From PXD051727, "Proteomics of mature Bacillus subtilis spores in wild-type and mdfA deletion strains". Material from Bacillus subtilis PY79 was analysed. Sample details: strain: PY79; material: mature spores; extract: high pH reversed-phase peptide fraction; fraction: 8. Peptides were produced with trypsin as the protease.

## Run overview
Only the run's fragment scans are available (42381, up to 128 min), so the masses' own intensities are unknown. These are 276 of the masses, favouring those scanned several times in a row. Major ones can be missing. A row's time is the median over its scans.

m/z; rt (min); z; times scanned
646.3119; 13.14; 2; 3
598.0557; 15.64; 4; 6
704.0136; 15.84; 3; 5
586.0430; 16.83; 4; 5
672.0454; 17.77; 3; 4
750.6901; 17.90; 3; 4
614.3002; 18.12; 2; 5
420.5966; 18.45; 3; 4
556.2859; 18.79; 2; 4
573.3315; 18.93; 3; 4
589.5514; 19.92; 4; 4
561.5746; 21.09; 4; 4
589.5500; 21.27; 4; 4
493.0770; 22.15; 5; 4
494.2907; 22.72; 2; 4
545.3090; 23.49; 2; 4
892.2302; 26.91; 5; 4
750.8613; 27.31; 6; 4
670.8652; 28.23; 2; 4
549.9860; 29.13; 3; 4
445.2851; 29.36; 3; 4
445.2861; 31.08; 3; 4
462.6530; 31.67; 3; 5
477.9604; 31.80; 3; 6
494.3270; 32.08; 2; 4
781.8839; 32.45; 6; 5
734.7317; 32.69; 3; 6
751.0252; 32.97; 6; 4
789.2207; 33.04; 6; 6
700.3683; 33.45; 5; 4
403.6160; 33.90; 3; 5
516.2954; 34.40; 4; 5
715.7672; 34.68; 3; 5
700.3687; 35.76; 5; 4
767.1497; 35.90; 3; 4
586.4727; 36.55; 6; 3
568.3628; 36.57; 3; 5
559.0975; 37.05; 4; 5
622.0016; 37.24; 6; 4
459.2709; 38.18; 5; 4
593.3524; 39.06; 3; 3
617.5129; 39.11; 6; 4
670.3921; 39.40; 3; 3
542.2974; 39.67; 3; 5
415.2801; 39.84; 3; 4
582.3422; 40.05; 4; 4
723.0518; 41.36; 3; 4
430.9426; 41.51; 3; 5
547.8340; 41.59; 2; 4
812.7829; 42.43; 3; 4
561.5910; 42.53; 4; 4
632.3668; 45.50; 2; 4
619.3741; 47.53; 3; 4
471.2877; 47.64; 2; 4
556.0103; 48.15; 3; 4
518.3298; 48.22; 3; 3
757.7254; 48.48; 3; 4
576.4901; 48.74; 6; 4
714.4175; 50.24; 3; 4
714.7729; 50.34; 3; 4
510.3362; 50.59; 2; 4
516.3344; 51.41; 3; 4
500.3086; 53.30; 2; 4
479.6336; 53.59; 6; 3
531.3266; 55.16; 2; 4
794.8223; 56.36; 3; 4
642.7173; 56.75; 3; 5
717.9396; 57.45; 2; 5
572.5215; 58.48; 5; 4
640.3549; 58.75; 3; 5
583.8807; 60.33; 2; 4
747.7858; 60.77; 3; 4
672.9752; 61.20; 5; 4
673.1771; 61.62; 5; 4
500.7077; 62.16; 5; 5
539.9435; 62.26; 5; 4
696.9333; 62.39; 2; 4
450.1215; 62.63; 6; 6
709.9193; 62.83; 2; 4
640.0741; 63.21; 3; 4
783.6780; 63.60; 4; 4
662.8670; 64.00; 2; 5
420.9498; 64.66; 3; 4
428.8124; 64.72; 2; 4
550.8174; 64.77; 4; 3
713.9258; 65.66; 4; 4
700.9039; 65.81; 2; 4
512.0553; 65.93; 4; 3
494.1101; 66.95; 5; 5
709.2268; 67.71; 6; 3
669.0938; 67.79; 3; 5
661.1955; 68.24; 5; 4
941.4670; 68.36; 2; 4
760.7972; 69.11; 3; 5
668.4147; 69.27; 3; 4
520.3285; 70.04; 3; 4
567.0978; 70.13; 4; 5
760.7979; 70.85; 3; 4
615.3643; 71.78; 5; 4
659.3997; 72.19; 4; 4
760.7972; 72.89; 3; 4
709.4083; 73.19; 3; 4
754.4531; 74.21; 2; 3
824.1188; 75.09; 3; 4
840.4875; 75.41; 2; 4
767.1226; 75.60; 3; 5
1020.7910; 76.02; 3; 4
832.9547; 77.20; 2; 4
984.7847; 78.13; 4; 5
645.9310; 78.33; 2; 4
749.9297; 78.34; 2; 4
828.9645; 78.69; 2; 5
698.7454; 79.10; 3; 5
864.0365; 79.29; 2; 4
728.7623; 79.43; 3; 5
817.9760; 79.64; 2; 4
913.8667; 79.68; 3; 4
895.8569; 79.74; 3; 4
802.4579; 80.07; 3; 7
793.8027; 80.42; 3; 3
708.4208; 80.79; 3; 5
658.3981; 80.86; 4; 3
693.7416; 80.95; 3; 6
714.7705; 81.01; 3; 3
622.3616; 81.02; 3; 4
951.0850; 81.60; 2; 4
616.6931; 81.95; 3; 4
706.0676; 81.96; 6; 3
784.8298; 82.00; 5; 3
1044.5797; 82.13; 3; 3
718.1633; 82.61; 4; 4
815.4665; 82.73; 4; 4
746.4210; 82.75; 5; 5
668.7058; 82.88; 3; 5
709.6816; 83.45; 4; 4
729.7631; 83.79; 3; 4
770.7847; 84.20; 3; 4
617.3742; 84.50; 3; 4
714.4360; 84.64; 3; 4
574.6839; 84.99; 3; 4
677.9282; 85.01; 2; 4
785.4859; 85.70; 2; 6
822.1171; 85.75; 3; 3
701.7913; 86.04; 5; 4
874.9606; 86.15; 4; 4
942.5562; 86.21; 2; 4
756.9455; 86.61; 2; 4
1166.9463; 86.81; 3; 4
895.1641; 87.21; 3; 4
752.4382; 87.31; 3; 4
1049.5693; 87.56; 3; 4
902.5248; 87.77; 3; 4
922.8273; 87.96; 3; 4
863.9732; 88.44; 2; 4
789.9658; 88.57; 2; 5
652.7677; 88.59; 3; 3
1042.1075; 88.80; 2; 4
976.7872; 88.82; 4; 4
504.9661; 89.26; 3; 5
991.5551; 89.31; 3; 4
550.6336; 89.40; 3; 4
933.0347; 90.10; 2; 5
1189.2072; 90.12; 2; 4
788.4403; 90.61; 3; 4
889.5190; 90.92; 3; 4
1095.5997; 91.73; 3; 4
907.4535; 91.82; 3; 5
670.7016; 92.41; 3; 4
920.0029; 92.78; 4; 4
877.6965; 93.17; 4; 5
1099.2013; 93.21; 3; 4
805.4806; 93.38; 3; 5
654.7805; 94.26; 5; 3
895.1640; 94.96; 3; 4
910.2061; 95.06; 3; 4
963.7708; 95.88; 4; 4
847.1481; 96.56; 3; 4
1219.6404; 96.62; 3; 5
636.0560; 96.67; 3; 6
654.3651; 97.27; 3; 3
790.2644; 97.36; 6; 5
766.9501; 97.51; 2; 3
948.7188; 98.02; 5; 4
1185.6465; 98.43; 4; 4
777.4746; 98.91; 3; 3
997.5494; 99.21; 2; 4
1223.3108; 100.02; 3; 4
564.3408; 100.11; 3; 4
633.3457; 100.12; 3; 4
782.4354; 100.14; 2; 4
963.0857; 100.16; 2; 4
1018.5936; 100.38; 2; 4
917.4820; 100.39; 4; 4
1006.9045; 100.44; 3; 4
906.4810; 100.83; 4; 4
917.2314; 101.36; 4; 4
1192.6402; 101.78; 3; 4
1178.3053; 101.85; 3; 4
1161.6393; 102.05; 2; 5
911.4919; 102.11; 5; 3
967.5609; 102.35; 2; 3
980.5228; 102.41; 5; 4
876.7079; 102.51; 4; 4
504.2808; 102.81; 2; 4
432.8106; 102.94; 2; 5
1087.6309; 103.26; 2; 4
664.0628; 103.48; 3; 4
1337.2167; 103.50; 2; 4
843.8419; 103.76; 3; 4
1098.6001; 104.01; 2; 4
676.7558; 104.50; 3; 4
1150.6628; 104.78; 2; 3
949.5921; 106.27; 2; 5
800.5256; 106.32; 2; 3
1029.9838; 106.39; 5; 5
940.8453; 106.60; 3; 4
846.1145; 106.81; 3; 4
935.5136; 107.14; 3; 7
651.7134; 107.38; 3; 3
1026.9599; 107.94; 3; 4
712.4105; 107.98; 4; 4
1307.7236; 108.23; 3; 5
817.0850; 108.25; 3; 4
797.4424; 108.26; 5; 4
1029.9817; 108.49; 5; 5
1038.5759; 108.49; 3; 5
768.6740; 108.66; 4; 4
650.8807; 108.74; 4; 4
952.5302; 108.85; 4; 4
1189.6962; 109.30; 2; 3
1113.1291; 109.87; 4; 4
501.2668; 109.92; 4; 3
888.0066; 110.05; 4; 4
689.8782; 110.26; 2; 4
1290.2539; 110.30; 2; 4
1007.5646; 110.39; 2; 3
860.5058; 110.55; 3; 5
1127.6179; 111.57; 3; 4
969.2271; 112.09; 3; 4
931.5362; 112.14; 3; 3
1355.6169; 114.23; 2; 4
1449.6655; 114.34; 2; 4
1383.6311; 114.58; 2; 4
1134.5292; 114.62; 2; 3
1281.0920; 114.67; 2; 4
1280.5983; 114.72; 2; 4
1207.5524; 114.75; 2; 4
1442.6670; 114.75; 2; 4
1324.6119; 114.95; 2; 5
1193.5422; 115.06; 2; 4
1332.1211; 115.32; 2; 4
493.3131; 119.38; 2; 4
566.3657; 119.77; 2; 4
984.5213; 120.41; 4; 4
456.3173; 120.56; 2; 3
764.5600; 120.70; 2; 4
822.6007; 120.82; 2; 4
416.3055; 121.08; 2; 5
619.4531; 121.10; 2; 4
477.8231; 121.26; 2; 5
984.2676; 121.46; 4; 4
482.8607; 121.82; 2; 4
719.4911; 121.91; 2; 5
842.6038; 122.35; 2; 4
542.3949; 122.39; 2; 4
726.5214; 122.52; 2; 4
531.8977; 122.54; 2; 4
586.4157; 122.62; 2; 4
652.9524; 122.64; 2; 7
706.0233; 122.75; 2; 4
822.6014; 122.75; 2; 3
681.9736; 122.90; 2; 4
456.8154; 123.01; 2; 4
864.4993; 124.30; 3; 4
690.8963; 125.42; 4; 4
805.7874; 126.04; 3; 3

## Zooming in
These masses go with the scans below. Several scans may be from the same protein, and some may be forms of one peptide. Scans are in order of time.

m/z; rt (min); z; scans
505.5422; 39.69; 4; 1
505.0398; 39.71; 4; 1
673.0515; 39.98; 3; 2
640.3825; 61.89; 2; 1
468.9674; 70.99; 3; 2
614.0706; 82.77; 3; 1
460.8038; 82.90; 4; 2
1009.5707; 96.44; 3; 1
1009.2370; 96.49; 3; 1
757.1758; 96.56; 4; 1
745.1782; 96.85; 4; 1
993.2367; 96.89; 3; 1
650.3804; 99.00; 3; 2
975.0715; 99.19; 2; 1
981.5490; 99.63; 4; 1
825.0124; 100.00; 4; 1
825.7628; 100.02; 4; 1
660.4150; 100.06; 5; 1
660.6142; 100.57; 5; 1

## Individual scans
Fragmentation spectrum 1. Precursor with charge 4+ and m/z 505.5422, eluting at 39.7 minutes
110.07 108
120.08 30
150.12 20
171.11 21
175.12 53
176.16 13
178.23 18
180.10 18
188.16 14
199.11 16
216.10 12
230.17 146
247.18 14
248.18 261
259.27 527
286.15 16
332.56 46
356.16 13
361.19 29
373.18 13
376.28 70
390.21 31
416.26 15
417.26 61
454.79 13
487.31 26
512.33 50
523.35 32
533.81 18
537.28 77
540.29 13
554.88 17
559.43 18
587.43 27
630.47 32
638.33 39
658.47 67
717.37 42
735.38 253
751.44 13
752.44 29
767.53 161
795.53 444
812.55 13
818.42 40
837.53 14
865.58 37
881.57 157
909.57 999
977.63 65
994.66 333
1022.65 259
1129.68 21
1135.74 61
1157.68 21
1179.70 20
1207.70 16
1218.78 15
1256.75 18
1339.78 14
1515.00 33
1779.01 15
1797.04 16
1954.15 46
Assignments: y1+ +R = 175.12, y3+ +SQ = 390.21, y4+ +F = 537.28, y5+ +T = 638.33, y6+ +P = 735.38, b1+ +[+229.1629]-K[+229.1629] = 587.43, b2+ +A = 658.47, b3+ +H = 795.53, b4+ +N = 909.57, b5+ +I = 1022.65, b6+ +L = 1135.74, y2-NH3+ = 286.15, y3-NH3+ = 373.18, y6-H2O+ = 717.37, y7-CH4SO+ = 818.42, a1+ = 559.43, a2+ = 630.47, a3+ = 767.53, a4+ = 881.57, a5+ = 994.66, int. PT-CO = 171.11, int. PT = 199.11, int. SQ = 216.10, immonium H = 110.07, immonium F = 120.08, intact tag = 230.17
Top hit: [+229.1629]-K[+229.1629]AHNILM[+15.9949]PTFSQR with an M+2 precursor
Posterior probability: 99%
Competing matches: none found

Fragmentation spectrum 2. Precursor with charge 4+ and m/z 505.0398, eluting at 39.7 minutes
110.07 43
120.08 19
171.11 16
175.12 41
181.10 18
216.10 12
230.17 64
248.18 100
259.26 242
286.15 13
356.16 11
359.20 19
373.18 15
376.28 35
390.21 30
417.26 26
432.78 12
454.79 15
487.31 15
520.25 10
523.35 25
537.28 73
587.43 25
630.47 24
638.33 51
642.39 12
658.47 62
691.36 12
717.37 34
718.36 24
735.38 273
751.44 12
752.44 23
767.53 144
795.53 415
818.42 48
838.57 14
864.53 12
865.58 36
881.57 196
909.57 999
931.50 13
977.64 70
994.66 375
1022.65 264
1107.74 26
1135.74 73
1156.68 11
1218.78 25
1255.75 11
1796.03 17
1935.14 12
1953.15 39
Assignments: y1+ +R = 175.12, y3+ +SQ = 390.21, y4+ +F = 537.28, y5+ +T = 638.33, y6+ +P = 735.38, b1+ +[+229.1629]-K[+229.1629] = 587.43, b2+ +A = 658.47, b3+ +H = 795.53, b4+ +N = 909.57, b5+ +I = 1022.65, b6+ +L = 1135.74, y2-NH3+ = 286.15, y3-NH3+ = 373.18, y4-NH3+ = 520.25, y6-H2O+ = 717.37, y7-CH4SO+ = 818.42, y8-CH4SO+ = 931.50, b7-CH4SO+ = 1218.78, a2+ = 630.47, a3+ = 767.53, a4+ = 881.57, a5+ = 994.66, a6+ = 1107.74, int. SQ = 216.10, immonium H = 110.07, immonium F = 120.08, intact tag = 230.17
Top hit: [+229.1629]-K[+229.1629]AHNILM[+15.9949]PTFSQR
Posterior probability: 99%
Competing matches: none found

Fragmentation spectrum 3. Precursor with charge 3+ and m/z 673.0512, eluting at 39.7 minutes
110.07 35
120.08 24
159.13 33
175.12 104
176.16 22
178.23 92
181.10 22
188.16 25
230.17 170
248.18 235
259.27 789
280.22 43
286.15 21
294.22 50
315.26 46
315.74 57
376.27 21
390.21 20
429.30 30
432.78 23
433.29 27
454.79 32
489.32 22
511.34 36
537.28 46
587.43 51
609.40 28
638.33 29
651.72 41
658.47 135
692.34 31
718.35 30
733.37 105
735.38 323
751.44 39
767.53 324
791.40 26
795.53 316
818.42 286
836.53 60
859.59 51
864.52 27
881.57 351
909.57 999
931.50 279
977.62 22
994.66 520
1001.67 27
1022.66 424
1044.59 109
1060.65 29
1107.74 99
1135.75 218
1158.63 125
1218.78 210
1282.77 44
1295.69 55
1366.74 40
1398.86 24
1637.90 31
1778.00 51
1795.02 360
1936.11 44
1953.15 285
The same neutral mass as scan 2, in a different charge state and at about the same time. The peaks in common include that scan's b4+, b5+, b6+, y1+, y3+, y4+, y5+ and y6+.
Assignments: y1+ +R = 175.12, y3+ +SQ = 390.21, y4+ +F = 537.28, y5+ +T = 638.33, y6+ +P = 735.38, b1+ +[+229.1629]-K[+229.1629] = 587.43, b1++ = 294.22, b2+ +A = 658.47, b3+ +H = 795.53, b4+ +N = 909.57, b5+ +I = 1022.66, b6+ +L = 1135.75, b7+ +M[+15.9949] = 1282.77, y2-NH3+ = 286.15, y6-NH3+ = 718.35, y7-CH4SO+ = 818.42, y8-CH4SO+ = 931.50, y9-CH4SO+ = 1044.59, y10-CH4SO+ = 1158.63, y11-CH4SO+ = 1295.69, y12-CH4SO+ = 1366.74, b7-CH4SO+ = 1218.78, a3+ = 767.53, a4+ = 881.57, a5+ = 994.66, a6+ = 1107.74, parent-CH4SO+++ = 651.72, immonium H = 110.07, immonium F = 120.08, intact tag = 230.17
Top hit: [+229.1629]-K[+229.1629]AHNILM[+15.9949]PTFSQR
Posterior probability: 99%
Competing matches: none found

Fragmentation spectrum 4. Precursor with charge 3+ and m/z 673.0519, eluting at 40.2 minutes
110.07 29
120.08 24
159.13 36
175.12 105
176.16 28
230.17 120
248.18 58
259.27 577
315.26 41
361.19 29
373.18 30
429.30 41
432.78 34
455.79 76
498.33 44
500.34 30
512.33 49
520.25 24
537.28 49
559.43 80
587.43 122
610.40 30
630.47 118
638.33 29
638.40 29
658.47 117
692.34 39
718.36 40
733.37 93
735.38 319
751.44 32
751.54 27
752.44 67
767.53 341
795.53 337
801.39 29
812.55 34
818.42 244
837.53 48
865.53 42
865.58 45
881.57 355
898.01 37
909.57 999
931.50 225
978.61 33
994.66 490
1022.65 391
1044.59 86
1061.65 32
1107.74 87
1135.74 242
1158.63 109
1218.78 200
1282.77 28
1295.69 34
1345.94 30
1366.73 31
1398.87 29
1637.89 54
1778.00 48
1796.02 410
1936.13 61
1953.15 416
The same precursor as scan 3. Recurring here: scan 3's b4+, b5+, b6+, b7+, y1+, y4+, y5+ and y6+.
Assignments: y1+ +R = 175.12, y4+ +FSQ = 537.28, y5+ +T = 638.33, y6+ +P = 735.38, b1+ +[+229.1629]-K[+229.1629] = 587.43, b2+ +A = 658.47, b3+ +H = 795.53, b4+ +N = 909.57, b5+ +I = 1022.65, b6+ +L = 1135.74, b7+ +M[+15.9949] = 1282.77, y3-NH3+ = 373.18, y4-NH3+ = 520.25, y6-NH3+ = 718.36, y7-CH4SO+ = 818.42, y8-CH4SO+ = 931.50, y9-CH4SO+ = 1044.59, y10-CH4SO+ = 1158.63, y11-CH4SO+ = 1295.69, y12-CH4SO+ = 1366.73, b7-CH4SO+ = 1218.78, a1+ = 559.43, a2+ = 630.47, a3+ = 767.53, a4+ = 881.57, a5+ = 994.66, a6+ = 1107.74, immonium H = 110.07, immonium F = 120.08, intact tag = 230.17
Top hit: [+229.1629]-K[+229.1629]AHNILM[+15.9949]PTFSQR
Posterior probability: 99%
Competing matches: none found

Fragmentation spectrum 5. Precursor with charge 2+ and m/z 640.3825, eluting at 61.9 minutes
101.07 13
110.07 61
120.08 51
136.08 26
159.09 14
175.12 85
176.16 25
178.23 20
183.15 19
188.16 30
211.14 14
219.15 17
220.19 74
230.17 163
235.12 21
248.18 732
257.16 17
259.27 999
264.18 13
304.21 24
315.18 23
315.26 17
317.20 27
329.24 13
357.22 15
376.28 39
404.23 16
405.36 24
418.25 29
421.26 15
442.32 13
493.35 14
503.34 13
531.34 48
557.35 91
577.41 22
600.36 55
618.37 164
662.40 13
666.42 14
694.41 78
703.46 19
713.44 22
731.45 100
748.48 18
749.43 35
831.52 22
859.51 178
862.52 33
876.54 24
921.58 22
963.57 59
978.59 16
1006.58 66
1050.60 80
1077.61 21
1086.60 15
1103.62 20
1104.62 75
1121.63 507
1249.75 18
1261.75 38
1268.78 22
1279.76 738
Assignments: y1+ +R = 175.12, y3+ +FV = 421.26, y5+ +LQ = 662.40, y6+ +S = 749.43, y7+ +L = 862.52, y8+ +T = 963.57, b1+ +[+229.1629]-S = 317.20, b2+ +T = 418.25, b3+ +L = 531.34, b4+ +S = 618.37, b5+ +L = 731.45, b6+ +Q = 859.51, b7+ +F = 1006.58, y2-NH3+ = 257.16, y3-NH3+ = 404.23, b4-H2O+ = 600.36, b5-H2O+ = 713.44, a3+ = 503.34, a5+ = 703.46, a6+ = 831.52, a7+ = 978.59, parent+ = 1279.76, immonium Q = 101.07, immonium F = 120.08, intact tag = 230.17
Top hit: [+229.1629]-STLSLQFVR
Posterior probability: 99%
Competing matches: none found

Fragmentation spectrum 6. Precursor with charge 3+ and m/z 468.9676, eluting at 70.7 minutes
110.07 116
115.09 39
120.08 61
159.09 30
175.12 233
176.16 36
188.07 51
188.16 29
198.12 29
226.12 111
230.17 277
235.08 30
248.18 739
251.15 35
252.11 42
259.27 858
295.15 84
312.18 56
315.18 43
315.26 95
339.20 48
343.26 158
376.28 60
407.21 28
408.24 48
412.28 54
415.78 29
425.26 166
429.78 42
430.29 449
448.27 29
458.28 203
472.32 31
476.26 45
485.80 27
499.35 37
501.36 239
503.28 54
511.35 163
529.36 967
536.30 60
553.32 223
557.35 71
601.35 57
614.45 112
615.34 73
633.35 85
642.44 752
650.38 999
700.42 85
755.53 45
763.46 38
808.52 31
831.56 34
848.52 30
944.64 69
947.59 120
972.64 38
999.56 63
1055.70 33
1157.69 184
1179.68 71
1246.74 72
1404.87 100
Assignments: y1+ +R = 175.12, y2+ +H = 312.18, y3+ +L = 425.26, y4+ +Q = 553.32, y5+ +P = 650.38, y6+ +I = 763.46, b1+ +[+229.1629]-I = 343.26, b2+ +S = 430.29, b3+ +V = 529.36, b4+ +L = 642.44, b5+ +I = 755.53, y2-NH3+ = 295.15, y3-NH3+ = 408.24, y4-NH3+ = 536.30, y5-NH3+ = 633.35, b2-H2O+ = 412.28, b3-H2O+ = 511.35, a1+ = 315.26, a3+ = 501.36, a4+ = 614.45, int. PQ-CO = 198.12, int. PQ = 226.12, int. LH = 251.15, int. IPQ = 339.20, int. PQLH = 476.26, immonium H = 110.07, intact tag = 230.17
Top hit: [+229.1629]-ISVLIPQLHR
Posterior probability: 99%
Competing matches: none found

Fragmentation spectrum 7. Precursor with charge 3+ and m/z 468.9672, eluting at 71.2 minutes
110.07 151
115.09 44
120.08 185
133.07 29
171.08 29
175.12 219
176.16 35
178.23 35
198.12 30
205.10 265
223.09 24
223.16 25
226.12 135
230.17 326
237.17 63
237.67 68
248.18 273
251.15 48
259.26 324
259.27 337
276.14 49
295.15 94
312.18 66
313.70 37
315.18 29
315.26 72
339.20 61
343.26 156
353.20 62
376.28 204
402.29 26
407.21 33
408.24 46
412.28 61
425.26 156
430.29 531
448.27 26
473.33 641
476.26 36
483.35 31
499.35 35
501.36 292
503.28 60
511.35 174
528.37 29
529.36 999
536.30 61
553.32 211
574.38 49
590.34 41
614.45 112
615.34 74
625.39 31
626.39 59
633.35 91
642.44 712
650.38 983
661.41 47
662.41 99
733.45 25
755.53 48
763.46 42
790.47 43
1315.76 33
The same precursor as scan 6. The peaks in common include that scan's b4+, b5+, y1+, y2+, y3+, y4+, y5+ and y6+.
Assignments: y1+ +R = 175.12, y2+ +H = 312.18, y3+ +L = 425.26, y4+ +Q = 553.32, y5+ +P = 650.38, y6+ +I = 763.46, b1+ +[+229.1629]-I = 343.26, b2+ +S = 430.29, b3+ +V = 529.36, b4+ +L = 642.44, b5+ +I = 755.53, y2-NH3+ = 295.15, y3-NH3+ = 408.24, y4-NH3+ = 536.30, y5-NH3+ = 633.35, b2-H2O+ = 412.28, b3-H2O+ = 511.35, a1+ = 315.26, a2+ = 402.29, a3+ = 501.36, a4+ = 614.45, int. PQ-CO = 198.12, int. LH-CO = 223.16, int. PQ = 226.12, int. LH = 251.15, int. IPQ = 339.20, int. PQLH = 476.26, immonium H = 110.07, intact tag = 230.17
Top hit: [+229.1629]-ISVLIPQLHR
Posterior probability: 99%
Competing matches: none found

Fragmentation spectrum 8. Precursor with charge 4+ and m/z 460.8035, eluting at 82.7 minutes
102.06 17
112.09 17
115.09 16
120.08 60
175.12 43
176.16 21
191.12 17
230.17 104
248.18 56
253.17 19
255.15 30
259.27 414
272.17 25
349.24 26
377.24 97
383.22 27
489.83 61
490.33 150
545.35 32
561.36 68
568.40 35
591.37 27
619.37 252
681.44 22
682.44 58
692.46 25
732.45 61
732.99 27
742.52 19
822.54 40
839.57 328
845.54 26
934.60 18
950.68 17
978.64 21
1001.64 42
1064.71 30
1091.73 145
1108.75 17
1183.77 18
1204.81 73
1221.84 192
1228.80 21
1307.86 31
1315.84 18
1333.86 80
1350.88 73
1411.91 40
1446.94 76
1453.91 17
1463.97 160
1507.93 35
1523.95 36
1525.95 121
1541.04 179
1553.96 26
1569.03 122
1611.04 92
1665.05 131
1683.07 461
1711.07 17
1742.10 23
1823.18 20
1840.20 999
Assignments: y1+ +R = 175.12, y2+ +P = 272.17, y4+ +LK[+229.1629] = 742.52, y5+ +P = 839.57, y7+ +LR = 1108.75, y8+ +L = 1221.84, y9+ +E = 1350.88, y10+ +L = 1463.97, b1+ +[+229.1629]-F = 377.24, b2+ +L = 490.33, b3+ +E = 619.37, b4+ +L = 732.45, b5+ +L = 845.54, b6+ +R = 1001.64, b9+ +PLK[+229.1629] = 1569.03, y2-NH3+ = 255.15, y5-NH3+ = 822.54, y6-NH3+ = 978.64, y6-NH3++ = 489.83, y7-NH3+ = 1091.73, y8-NH3+ = 1204.81, y9-NH3+ = 1333.86, y10-NH3+ = 1446.94, a1+ = 349.24, a3+ = 591.37, a9+ = 1541.04, parent+ = 1840.20, int. PLK[+229.1629] = 568.40, immonium E = 102.06, immonium R-NH3 = 112.09, immonium F = 120.08, intact tag = 230.17
Top hit: [+229.1629]-FLELLRPLK[+229.1629]PR
Posterior probability: 99%
Competing matches: none found

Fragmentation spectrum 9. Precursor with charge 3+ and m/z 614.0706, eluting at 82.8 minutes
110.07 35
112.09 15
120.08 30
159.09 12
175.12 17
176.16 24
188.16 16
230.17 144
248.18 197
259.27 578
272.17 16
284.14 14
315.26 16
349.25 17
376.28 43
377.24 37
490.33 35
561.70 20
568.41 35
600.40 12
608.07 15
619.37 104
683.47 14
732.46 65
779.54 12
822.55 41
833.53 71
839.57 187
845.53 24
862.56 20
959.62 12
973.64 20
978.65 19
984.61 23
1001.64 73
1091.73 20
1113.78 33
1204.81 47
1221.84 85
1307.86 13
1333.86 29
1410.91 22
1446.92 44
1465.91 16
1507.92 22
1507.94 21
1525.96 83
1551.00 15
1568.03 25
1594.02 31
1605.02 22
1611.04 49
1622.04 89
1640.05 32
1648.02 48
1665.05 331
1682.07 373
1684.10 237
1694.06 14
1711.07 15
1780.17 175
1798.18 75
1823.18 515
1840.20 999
The same neutral mass as scan 8, at another charge and at about the same time. Recurring here: scan 8's b3+, b4+, b5+, b6+, y1+, y2+, y5+ and y8+.
Assignments: y1+ +R = 175.12, y2+ +P = 272.17, y5+ +PLK[+229.1629] = 839.57, y8+ +LLR = 1221.84, b1+ +[+229.1629]-F = 377.24, b2+ +L = 490.33, b3+ +E = 619.37, b4+ +L = 732.46, b5+ +L = 845.53, b6+ +R = 1001.64, y5-NH3+ = 822.55, y6-NH3+ = 978.65, y7-NH3+ = 1091.73, y8-NH3+ = 1204.81, y9-NH3+ = 1333.86, b6-NH3+ = 984.61, a1+ = 349.25, a6+ = 973.64, parent-H2O+++ = 608.07, parent+ = 1840.20, immonium R-NH3 = 112.09, immonium F = 120.08, intact tag = 230.17
Top hit: [+229.1629]-FLELLRPLK[+229.1629]PR
Posterior probability: 99%
Competing matches: none found

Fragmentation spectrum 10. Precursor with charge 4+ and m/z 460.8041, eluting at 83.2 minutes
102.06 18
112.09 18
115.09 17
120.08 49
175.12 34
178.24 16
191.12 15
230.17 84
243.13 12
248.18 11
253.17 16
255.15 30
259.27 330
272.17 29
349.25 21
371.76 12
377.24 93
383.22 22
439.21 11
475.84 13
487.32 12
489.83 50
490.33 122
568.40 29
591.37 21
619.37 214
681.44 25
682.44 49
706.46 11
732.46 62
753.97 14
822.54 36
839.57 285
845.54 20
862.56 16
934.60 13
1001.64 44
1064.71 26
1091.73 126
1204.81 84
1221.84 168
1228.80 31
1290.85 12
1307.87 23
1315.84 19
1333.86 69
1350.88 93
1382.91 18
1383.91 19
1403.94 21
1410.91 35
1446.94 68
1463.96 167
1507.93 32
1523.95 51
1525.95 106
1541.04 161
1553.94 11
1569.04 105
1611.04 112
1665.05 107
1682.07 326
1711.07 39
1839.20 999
Same precursor as scan 8. The peaks in common include scan 8's b6+, b9+, y1+, y2+, y5+, y8+, y9+ and y10+.
Assignments: y1+ +R = 175.12, y2+ +P = 272.17, y4++ +LK[+229.1629] = 371.76, y5+ +P = 839.57, y8+ +LLR = 1221.84, y9+ +E = 1350.88, y10+ +L = 1463.96, b1+ +[+229.1629]-F = 377.24, b2+ +L = 490.33, b3+ +E = 619.37, b4+ +L = 732.46, b5+ +L = 845.54, b6+ +R = 1001.64, b9+ +PLK[+229.1629] = 1569.04, y2-NH3+ = 255.15, y5-NH3+ = 822.54, y6-NH3++ = 489.83, y7-NH3+ = 1091.73, y8-NH3+ = 1204.81, y9-NH3+ = 1333.86, y10-NH3+ = 1446.94, a1+ = 349.25, a3+ = 591.37, a9+ = 1541.04, int. LE = 243.13, int. PLK[+229.1629] = 568.40, immonium E = 102.06, immonium R-NH3 = 112.09, immonium F = 120.08, intact tag = 230.17
Top hit: [+229.1629]-FLELLRPLK[+229.1629]PR
Posterior probability: 99%
Competing matches: none found

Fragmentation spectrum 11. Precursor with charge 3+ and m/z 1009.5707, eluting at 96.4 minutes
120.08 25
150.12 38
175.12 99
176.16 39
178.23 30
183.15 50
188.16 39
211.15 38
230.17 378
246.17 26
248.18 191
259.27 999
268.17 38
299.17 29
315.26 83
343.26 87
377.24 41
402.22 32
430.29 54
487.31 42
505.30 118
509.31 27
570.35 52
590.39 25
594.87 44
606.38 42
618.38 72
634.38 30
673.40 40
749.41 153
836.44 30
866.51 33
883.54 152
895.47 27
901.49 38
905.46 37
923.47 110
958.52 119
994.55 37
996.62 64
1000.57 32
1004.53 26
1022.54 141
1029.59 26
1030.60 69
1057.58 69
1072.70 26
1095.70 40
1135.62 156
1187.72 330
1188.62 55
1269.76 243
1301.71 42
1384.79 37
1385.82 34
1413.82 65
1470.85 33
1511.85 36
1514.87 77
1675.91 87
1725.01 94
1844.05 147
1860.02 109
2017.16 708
Assignments: y1+ +R = 175.12, y9+ = 901.49, y10+ +G = 958.52, y11+ +V = 1057.58, y12+ +M = 1188.62, y13+ +I = 1301.71, y15+ +PI = 1511.85, b1+ +[+229.1629]-F = 377.24, b2+ +Q = 505.30, b3+ +L = 618.38, b5+ +PK[+229.1629] = 1072.70, b6+ +D = 1187.72, b8+ +PE = 1413.82, b9+ +T = 1514.87, b11+ +PI = 1725.01, y3-NH3+ = 402.22, b7-NH3++ = 634.38, a3+ = 590.39, a8+ = 1385.82, int. VAP = 268.17, int. PK[+229.1629]D = 570.35, immonium F = 120.08, intact tag = 230.17
Top hit: [+229.1629]-FQLPK[+229.1629]DPETPIIMVGPGTGVAPFR with an M+1 precursor
Posterior probability: 99%
Competing matches: none found

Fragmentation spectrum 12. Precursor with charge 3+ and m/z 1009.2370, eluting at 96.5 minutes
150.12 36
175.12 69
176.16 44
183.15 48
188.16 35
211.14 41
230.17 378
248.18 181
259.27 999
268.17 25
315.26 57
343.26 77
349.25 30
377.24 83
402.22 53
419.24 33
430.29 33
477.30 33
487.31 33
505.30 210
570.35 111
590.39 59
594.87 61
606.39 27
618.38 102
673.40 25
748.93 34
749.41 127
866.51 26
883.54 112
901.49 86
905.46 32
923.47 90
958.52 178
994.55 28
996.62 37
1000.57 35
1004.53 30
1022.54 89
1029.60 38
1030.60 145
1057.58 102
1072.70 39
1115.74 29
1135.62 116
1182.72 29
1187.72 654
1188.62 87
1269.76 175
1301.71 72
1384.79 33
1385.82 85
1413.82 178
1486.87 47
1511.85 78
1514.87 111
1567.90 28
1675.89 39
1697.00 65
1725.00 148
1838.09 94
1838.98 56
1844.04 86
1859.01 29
Assignments: y1+ +R = 175.12, y3+ +PF = 419.24, y9+ = 901.49, y10+ +G = 958.52, y11+ +V = 1057.58, y12+ +M = 1188.62, y13+ +I = 1301.71, y15+ +PI = 1511.85, y18+ +PET = 1838.98, b1+ +[+229.1629]-F = 377.24, b2+ +Q = 505.30, b3+ +L = 618.38, b5+ +PK[+229.1629] = 1072.70, b6+ +D = 1187.72, b8+ +PE = 1413.82, b9+ +T = 1514.87, b11+ +PI = 1725.00, b12+ +I = 1838.09, y3-NH3+ = 402.22, b9-H2O++ = 748.93, a1+ = 349.25, a2+ = 477.30, a3+ = 590.39, a8+ = 1385.82, a9+ = 1486.87, a11+ = 1697.00, int. LP-CO = 183.15, int. LP = 211.14, int. VAP = 268.17, int. PK[+229.1629]D = 570.35, intact tag = 230.17
Top hit: [+229.1629]-FQLPK[+229.1629]DPETPIIMVGPGTGVAPFR
Posterior probability: 99%
Competing matches: none found

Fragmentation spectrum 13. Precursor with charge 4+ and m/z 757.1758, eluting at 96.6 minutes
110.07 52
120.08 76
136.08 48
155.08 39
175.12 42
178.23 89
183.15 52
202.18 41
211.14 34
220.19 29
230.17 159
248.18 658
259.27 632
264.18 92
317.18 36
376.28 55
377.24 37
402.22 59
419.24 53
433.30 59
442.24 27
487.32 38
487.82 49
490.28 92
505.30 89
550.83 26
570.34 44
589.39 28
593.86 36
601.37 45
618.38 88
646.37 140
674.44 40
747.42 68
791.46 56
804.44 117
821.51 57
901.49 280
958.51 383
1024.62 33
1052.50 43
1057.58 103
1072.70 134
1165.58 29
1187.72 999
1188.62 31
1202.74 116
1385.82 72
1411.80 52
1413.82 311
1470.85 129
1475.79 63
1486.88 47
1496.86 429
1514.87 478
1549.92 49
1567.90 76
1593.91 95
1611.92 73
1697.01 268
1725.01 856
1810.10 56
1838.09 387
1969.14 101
The same neutral mass as scan 12, at another charge and at about the same time. The peaks in common include scan 12's b11+, b12+, y1+, y3+, y9+, y10+, y11+ and y12+.
Assignments: y1+ +R = 175.12, y3+ +PF = 419.24, y4+ +A = 490.28, y6+ +GV = 646.37, y7+ +T = 747.42, y8+ +G = 804.44, y9+ +P = 901.49, y10+ +G = 958.51, y11+ +V = 1057.58, y12+ +M = 1188.62, b1+ +[+229.1629]-F = 377.24, b2+ +Q = 505.30, b3+ +L = 618.38, b5+ +PK[+229.1629] = 1072.70, b6+ +D = 1187.72, b8+ +PE = 1413.82, b9+ +T = 1514.87, b10+ +P = 1611.92, b11+ +I = 1725.01, b12+ +I = 1838.09, b13+ +M = 1969.14, y3-NH3+ = 402.22, y9-H2O++ = 442.24, b9-H2O+ = 1496.86, b10-H2O+ = 1593.91, a8+ = 1385.82, a9+ = 1486.88, a11+ = 1697.01, a12+ = 1810.10, int. GP = 155.08, int. LP-CO = 183.15, int. LP = 211.14, int. PK[+229.1629]D = 570.34, immonium F = 120.08, intact tag = 230.17
Top hit: [+229.1629]-FQLPK[+229.1629]DPETPIIMVGPGTGVAPFR
Posterior probability: 99%
Competing matches: none found

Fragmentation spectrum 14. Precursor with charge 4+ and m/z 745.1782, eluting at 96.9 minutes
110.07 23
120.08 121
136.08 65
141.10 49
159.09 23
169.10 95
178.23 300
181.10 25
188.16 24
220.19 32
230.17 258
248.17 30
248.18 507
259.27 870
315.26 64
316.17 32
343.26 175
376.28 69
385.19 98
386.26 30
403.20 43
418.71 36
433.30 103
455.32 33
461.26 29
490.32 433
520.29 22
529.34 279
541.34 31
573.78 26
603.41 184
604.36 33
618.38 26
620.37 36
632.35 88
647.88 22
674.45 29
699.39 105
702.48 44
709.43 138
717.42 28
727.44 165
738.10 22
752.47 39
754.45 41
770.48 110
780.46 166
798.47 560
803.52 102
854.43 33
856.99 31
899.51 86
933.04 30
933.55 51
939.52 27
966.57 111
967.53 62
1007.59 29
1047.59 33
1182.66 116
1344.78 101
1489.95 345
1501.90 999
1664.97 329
Assignments: y1+ +K[+229.1629] = 376.28, y2+ +G = 433.30, y3+ +G = 490.32, y4+ +I = 603.41, y5+ +V = 702.48, y6+ +T = 803.52, y8+ +ED = 1047.59, y10+ +PK[+229.1629] = 1501.90, y11+ +Y = 1664.97, y13++ +SL = 933.04, b1+ +[+229.1629]-L = 343.26, b2+ +W = 529.34, b4+ +PT = 727.44, b5+ +A = 798.47, b7+ +PA = 966.57, b4-H2O+ = 709.43, b5-H2O+ = 780.46, b9-H2O+ = 1182.66, a1+ = 315.26, a5+ = 770.48, int. AP-CO = 141.10, int. AP = 169.10, int. PAF = 316.17, int. WPT = 385.19, int. PAFS = 403.20, int. PK[+229.1629] = 455.32, int. YPK[+229.1629] = 618.38, int. PK[+229.1629]ED = 699.39, int. PK[+229.1629]EDTV = 899.51, immonium F = 120.08, immonium Y = 136.08, immonium W = 159.09, intact tag = 230.17
Top hit: [+229.1629]-LWPTAPAFSLYPK[+229.1629]EDTVIGGK[+229.1629]
Posterior probability: 99%
Competing matches: none found

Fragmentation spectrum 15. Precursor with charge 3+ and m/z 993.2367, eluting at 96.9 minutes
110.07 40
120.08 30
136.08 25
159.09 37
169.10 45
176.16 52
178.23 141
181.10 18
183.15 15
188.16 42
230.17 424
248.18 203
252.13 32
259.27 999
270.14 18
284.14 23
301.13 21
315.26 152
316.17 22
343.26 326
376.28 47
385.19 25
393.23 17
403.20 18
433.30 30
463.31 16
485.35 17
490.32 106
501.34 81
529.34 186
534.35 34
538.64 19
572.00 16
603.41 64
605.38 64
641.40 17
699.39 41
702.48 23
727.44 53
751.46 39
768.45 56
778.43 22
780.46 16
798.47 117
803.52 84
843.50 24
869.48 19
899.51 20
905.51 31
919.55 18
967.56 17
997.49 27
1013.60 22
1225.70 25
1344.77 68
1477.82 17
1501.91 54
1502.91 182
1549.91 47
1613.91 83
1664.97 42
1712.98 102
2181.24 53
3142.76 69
Same neutral mass as scan 14, at another charge and at about the same time. The peaks in common include scan 14's y1+, y2+, y3+, y4+, y5+, y6+, y10+ and y11+.
Assignments: y1+ +K[+229.1629] = 376.28, y2+ +G = 433.30, y3+ +G = 490.32, y4+ +I = 603.41, y5+ +V = 702.48, y6+ +T = 803.52, y10+ = 1501.91, y10++ = 751.46, y11+ +Y = 1664.97, b1+ +[+229.1629]-L = 343.26, b2+ +W = 529.34, b4+ +PT = 727.44, b5+ +A = 798.47, b5-H2O+ = 780.46, a1+ = 315.26, a2+ = 501.34, int. PTA-H2O = 252.13, int. PTA = 270.14, int. PAF = 316.17, int. WPT = 385.19, int. PAFS = 403.20, int. PK[+229.1629]ED = 699.39, int. PK[+229.1629]EDTV = 899.51, immonium F = 120.08, immonium Y = 136.08, immonium W = 159.09, intact tag = 230.17
Top hit: [+229.1629]-LWPTAPAFSLYPK[+229.1629]EDTVIGGK[+229.1629]
Posterior probability: 99%
Competing matches: none found

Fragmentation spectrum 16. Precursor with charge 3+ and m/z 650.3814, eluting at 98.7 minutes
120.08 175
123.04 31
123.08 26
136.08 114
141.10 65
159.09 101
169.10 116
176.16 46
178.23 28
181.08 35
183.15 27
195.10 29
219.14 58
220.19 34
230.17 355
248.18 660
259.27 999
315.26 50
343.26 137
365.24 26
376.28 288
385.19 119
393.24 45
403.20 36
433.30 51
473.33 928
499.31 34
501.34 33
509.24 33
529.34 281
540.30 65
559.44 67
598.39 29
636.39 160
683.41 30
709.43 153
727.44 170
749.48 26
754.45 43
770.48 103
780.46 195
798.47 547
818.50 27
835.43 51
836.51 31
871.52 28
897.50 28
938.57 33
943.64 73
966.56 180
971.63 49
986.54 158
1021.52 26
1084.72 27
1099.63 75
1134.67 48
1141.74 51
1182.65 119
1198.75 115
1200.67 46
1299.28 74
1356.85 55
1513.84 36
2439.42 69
Relative to scan 14, the neutral mass is about 1028.56 Da lighter. Shared peaks include scan 14's b1+, b2+, b4+, b5+, b7+ and y1+.
Assignments: y1+ +K[+229.1629] = 376.28, y2+ +P = 473.33, y3+ +Y = 636.39, y4+ +L = 749.48, y5+ +S = 836.51, b1+ +[+229.1629]-L = 343.26, b2+ +W = 529.34, b4+ +PT = 727.44, b5+ +A = 798.47, b7+ +PA = 966.56, b9+ +FS = 1200.67, y5-H2O+ = 818.50, b4-H2O+ = 709.43, b5-H2O+ = 780.46, b9-H2O+ = 1182.65, a1+ = 315.26, a2+ = 501.34, a3+ = 598.39, a5+ = 770.48, a7+ = 938.57, int. AP-CO = 141.10, int. AP = 169.10, int. WPT = 385.19, int. PAFS = 403.20, immonium F = 120.08, immonium Y = 136.08, immonium W = 159.09, intact tag = 230.17
Top hit: [+229.1629]-LWPTAPAFSLYPK[+229.1629]
Posterior probability: 99%
Competing matches: none found

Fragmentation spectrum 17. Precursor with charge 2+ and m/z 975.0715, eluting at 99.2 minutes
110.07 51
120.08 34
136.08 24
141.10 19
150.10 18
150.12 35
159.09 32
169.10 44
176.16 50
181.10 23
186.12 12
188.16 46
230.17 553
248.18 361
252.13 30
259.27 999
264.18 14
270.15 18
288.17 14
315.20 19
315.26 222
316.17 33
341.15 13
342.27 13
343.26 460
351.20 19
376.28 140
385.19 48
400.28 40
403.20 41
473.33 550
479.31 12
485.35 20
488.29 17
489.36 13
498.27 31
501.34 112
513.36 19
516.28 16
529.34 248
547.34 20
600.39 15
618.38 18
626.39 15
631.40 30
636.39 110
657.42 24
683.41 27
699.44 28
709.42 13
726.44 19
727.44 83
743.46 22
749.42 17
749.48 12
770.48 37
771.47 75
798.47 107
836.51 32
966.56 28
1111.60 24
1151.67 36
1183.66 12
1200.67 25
Same neutral mass as scan 16, at another charge. Shared peaks include that scan's b5+, b7+, b9+, y1+, y2+, y3+, y4+ and y5+.
Assignments: y1+ +K[+229.1629] = 376.28, y2+ +P = 473.33, y3+ +Y = 636.39, y4+ +L = 749.48, y5+ +S = 836.51, y8+ +PAF = 1151.67, b1+ +[+229.1629]-L = 343.26, b2+ +W = 529.34, b3+ +P = 626.39, b4+ +T = 727.44, b5+ +A = 798.47, b7+ +PA = 966.56, b9+ +FS = 1200.67, y3-H2O+ = 618.38, b4-H2O+ = 709.42, a1+ = 315.26, a2+ = 501.34, a4+ = 699.44, a5+ = 770.48, int. AP-CO = 141.10, int. AP = 169.10, int. PTA-H2O = 252.13, int. PTA = 270.15, int. PAF = 316.17, int. WPT = 385.19, int. PAFS = 403.20, int. PAFSL = 516.28, immonium F = 120.08, immonium Y = 136.08, immonium W = 159.09, intact tag = 230.17
Top hit: [+229.1629]-LWPTAPAFSLYPK[+229.1629]
Posterior probability: 99%
Competing matches: none found

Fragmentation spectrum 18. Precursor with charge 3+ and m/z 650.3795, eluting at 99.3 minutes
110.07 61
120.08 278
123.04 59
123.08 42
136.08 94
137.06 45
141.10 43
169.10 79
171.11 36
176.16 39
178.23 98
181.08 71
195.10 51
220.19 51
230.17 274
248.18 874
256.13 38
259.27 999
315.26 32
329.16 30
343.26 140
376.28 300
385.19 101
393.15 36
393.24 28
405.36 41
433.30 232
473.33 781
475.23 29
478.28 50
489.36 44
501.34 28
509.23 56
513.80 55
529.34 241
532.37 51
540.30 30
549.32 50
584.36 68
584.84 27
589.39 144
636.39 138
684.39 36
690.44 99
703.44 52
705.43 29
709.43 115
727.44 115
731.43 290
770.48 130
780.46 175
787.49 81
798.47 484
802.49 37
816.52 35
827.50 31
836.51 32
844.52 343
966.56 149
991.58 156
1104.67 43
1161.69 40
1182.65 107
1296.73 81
Same precursor as scan 16. Shared peaks include scan 16's b2+, b4+, b5+, b7+, y1+, y2+, y3+ and y5+.
Assignments: y1+ +K[+229.1629] = 376.28, y2+ +P = 473.33, y3+ +Y = 636.39, y5+ +SL = 836.51, b1+ +[+229.1629]-L = 343.26, b2+ +W = 529.34, b4+ +PT = 727.44, b5+ +A = 798.47, b7+ +PA = 966.56, b4-H2O+ = 709.43, b5-H2O+ = 780.46, b9-H2O+ = 1182.65, a1+ = 315.26, a2+ = 501.34, a5+ = 770.48, int. WPT = 385.19, immonium F = 120.08, immonium Y = 136.08, intact tag = 230.17
Top hit: [+229.1629]-LWPTAPAFSLYPK[+229.1629]
Posterior probability: 99%
Competing matches: none found

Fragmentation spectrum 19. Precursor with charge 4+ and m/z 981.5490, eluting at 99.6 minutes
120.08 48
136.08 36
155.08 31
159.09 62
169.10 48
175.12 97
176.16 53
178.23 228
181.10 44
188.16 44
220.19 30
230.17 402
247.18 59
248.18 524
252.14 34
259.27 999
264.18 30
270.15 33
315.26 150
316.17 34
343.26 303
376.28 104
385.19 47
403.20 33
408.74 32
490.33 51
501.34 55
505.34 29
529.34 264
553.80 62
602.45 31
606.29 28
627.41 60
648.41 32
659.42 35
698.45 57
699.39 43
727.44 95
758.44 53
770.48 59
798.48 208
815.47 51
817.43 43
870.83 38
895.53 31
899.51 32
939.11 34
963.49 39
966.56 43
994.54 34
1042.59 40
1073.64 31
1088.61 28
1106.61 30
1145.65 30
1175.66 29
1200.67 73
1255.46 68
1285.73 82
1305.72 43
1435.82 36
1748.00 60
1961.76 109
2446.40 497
Assignments: y1+ +R = 175.12, y5+ = 606.29, y8+ +FPI = 963.49, y14+ = 1748.00, y18+ = 2446.40, b1+ +[+229.1629]-L = 343.26, b2+ +W = 529.34, b4+ +PT = 727.44, b5+ +A = 798.48, b6+ +P = 895.53, b7+ +A = 966.56, b9+ +FS = 1200.67, y13-NH3++ = 815.47, a1+ = 315.26, a2+ = 501.34, a5+ = 770.48, int. PTA-H2O = 252.14, int. PTA = 270.15, int. PAF = 316.17, int. WPT = 385.19, int. PAFS = 403.20, int. GK[+229.1629]FP = 659.42, int. PK[+229.1629]ED = 699.39, int. PK[+229.1629]EDTV = 899.51, immonium F = 120.08, immonium Y = 136.08, immonium W = 159.09, intact tag = 230.17
Top hit: [+229.1629]-LWPTAPAFSLYPK[+229.1629]EDTVIGGK[+229.1629]FPITTNDR with an M+1 precursor
Posterior probability: 90%
Competing matches: none found

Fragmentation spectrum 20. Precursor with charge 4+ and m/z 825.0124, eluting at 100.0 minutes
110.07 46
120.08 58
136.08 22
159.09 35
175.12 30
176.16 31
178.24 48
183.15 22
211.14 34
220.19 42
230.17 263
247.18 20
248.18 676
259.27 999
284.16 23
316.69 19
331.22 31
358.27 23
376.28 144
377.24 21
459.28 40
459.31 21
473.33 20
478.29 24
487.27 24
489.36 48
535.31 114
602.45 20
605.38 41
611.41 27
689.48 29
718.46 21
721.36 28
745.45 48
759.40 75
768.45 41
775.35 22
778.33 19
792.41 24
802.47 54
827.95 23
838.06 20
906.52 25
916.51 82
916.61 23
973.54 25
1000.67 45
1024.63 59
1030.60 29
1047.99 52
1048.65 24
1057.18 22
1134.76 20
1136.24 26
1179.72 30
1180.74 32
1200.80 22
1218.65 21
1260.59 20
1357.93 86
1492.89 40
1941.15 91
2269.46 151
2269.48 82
Assignments: y1+ +K[+229.1629] = 376.28, y2+ +I = 489.36, y3+ +L = 602.45, y4+ +S = 689.48, y7+ +PTL = 1000.67, y8+ +K[+229.1629] = 1357.93, b1+ +[+229.1629]-T = 331.22, b2+ +F = 478.29, b3+ +G = 535.31, b5+ +PL = 745.45, b6+ +G = 802.47, b7+ +N = 916.51, y1-H2O+ = 358.27, immonium F = 120.08, intact tag = 230.17
Top hit: [+229.1629]-TFGPLGNLPLIDK[+229.1629]DK[+229.1629]PTLSLIK[+229.1629]
Posterior probability: 99%
Competing matches: none found

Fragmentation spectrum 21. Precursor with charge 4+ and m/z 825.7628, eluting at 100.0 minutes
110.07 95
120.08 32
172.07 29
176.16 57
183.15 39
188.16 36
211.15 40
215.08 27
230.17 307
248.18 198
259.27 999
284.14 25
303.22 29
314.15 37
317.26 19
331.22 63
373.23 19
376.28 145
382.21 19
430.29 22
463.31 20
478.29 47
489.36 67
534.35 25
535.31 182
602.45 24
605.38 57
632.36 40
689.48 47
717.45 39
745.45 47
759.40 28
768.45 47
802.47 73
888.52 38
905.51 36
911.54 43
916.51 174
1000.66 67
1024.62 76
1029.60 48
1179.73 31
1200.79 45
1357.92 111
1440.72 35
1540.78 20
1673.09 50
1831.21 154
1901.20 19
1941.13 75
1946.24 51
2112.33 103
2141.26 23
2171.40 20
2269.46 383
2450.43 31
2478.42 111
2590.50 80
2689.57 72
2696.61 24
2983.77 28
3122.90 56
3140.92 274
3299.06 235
Assignments: y1+ +K[+229.1629] = 376.28, y2+ +I = 489.36, y3+ +L = 602.45, y4+ +S = 689.48, y7+ +PTL = 1000.66, y8+ +K[+229.1629] = 1357.92, y13+ = 2171.40, b1+ +[+229.1629]-T = 331.22, b2+ +F = 478.29, b3+ +G = 535.31, b4+ +P = 632.36, b5+ +L = 745.45, b6+ +G = 802.47, b7+ +N = 916.51, b8+ +L = 1029.60, a1+ = 303.22, a5+ = 717.45, a7+ = 888.52, int. PLGN = 382.21, int. PLIDK[+229.1629]D = 911.54, immonium F = 120.08, intact tag = 230.17
Top hit: [+229.1629]-TFGPLGNLPLIDK[+229.1629]DK[+229.1629]PTLSLIK[+229.1629] with an M+3 precursor
Posterior probability: 99%
Competing matches: none found

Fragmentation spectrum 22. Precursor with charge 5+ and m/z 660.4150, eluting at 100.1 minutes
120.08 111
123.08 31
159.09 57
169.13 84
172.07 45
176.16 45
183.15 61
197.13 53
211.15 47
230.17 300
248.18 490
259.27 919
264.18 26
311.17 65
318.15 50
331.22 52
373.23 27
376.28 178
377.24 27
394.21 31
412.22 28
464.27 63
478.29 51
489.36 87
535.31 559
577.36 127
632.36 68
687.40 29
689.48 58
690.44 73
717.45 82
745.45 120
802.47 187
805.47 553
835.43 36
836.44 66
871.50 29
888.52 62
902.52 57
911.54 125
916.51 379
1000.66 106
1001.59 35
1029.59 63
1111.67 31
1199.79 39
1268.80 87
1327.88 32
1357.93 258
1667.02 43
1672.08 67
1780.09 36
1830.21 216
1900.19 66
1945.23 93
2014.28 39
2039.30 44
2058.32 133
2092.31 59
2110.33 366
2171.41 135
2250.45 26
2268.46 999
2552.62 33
Assignments: y1+ +K[+229.1629] = 376.28, y2+ +I = 489.36, y4+ +SL = 689.48, y7+ +PTL = 1000.66, y8+ +K[+229.1629] = 1357.93, y10+ +K[+229.1629]D = 1830.21, y11+ +D = 1945.23, y12+ +I = 2058.32, y13+ +L = 2171.41, y14+ +P = 2268.46, y17+ +GNL = 2552.62, b1+ +[+229.1629]-T = 331.22, b2+ +F = 478.29, b3+ +G = 535.31, b4+ +P = 632.36, b5+ +L = 745.45, b6+ +G = 802.47, b7+ +N = 916.51, b8+ +L = 1029.59, y14-H2O+ = 2250.45, a5+ = 717.45, a7+ = 888.52, int. GN = 172.07, int. PL-CO = 183.15, int. PL = 211.15, int. PLIDK[+229.1629]D = 911.54, immonium F = 120.08, intact tag = 230.17
Top hit: [+229.1629]-TFGPLGNLPLIDK[+229.1629]DK[+229.1629]PTLSLIK[+229.1629] with an M+1 precursor
Posterior probability: 99%
Competing matches: none found

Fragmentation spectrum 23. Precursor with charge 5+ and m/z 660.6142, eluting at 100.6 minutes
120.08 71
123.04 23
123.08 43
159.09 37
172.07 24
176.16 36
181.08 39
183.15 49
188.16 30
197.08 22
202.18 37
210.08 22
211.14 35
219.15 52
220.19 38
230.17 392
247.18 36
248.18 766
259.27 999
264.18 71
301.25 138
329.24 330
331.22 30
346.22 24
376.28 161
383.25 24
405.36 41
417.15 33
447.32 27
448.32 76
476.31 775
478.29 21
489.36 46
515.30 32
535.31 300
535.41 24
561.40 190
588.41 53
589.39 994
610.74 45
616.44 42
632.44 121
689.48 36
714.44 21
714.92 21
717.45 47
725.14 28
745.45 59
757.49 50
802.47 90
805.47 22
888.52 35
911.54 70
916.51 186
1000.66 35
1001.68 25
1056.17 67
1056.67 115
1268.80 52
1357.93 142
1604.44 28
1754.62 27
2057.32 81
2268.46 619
Assignments: y1+ +K[+229.1629] = 376.28, y2+ +I = 489.36, y4+ +SL = 689.48, y7+ +PTL = 1000.66, y8+ +K[+229.1629] = 1357.93, y10+++ +K[+229.1629]D = 610.74, y14+ = 2268.46, b1+ +[+229.1629]-T = 331.22, b2+ +F = 478.29, b3+ +G = 535.31, b5+ +PL = 745.45, b6+ +G = 802.47, b7+ +N = 916.51, a5+ = 717.45, a7+ = 888.52, int. PLIDK[+229.1629]D = 911.54, immonium F = 120.08, intact tag = 230.17
Top hit: [+229.1629]-TFGPLGNLPLIDK[+229.1629]DK[+229.1629]PTLSLIK[+229.1629] with an M+2 precursor
Posterior probability: 99%
Competing matches: none found

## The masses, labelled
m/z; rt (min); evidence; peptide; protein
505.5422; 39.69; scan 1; [+229.1629]-K[+229.1629]AHNILM[+15.9949]PTFSQR with an M+2 precursor; cypD
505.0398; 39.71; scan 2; [+229.1629]-K[+229.1629]AHNILM[+15.9949]PTFSQR; cypD
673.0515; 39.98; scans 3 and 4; [+229.1629]-K[+229.1629]AHNILM[+15.9949]PTFSQR; cypD
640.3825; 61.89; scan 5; [+229.1629]-STLSLQFVR; cypD
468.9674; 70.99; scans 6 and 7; [+229.1629]-ISVLIPQLHR; cypD
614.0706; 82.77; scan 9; [+229.1629]-FLELLRPLK[+229.1629]PR; cypD
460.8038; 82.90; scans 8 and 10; [+229.1629]-FLELLRPLK[+229.1629]PR; cypD
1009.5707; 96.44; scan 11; [+229.1629]-FQLPK[+229.1629]DPETPIIMVGPGTGVAPFR with an M+1 precursor; cypD
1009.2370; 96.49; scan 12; [+229.1629]-FQLPK[+229.1629]DPETPIIMVGPGTGVAPFR; cypD
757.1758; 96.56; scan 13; [+229.1629]-FQLPK[+229.1629]DPETPIIMVGPGTGVAPFR; cypD
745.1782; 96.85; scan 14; [+229.1629]-LWPTAPAFSLYPK[+229.1629]EDTVIGGK[+229.1629]; cypD
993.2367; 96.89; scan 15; [+229.1629]-LWPTAPAFSLYPK[+229.1629]EDTVIGGK[+229.1629]; cypD
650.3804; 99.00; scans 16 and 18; [+229.1629]-LWPTAPAFSLYPK[+229.1629]; cypD
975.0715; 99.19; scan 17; [+229.1629]-LWPTAPAFSLYPK[+229.1629]; cypD
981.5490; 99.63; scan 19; [+229.1629]-LWPTAPAFSLYPK[+229.1629]EDTVIGGK[+229.1629]FPITTNDR with an M+1 precursor; cypD
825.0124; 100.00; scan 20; [+229.1629]-TFGPLGNLPLIDK[+229.1629]DK[+229.1629]PTLSLIK[+229.1629]; cypD
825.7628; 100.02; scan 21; [+229.1629]-TFGPLGNLPLIDK[+229.1629]DK[+229.1629]PTLSLIK[+229.1629] with an M+3 precursor; cypD
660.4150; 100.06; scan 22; [+229.1629]-TFGPLGNLPLIDK[+229.1629]DK[+229.1629]PTLSLIK[+229.1629] with an M+1 precursor; cypD
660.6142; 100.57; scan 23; [+229.1629]-TFGPLGNLPLIDK[+229.1629]DK[+229.1629]PTLSLIK[+229.1629] with an M+2 precursor; cypD

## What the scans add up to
- Scans 1, 2, 3, 4, 5, 6, 7, 8, 9, 10, 11, 12, 13, 14, 15, 16, 17, 18, 19, 20, 21, 22 and 23: 9 peptides of Bifunctional cytochrome P450/NADPH--P450 reductase 1 (cypD, O08394). These scans cover residues 12-33, 100-112, 327-365, 652-660, 830-840 and 901-924 of its 1061 residues.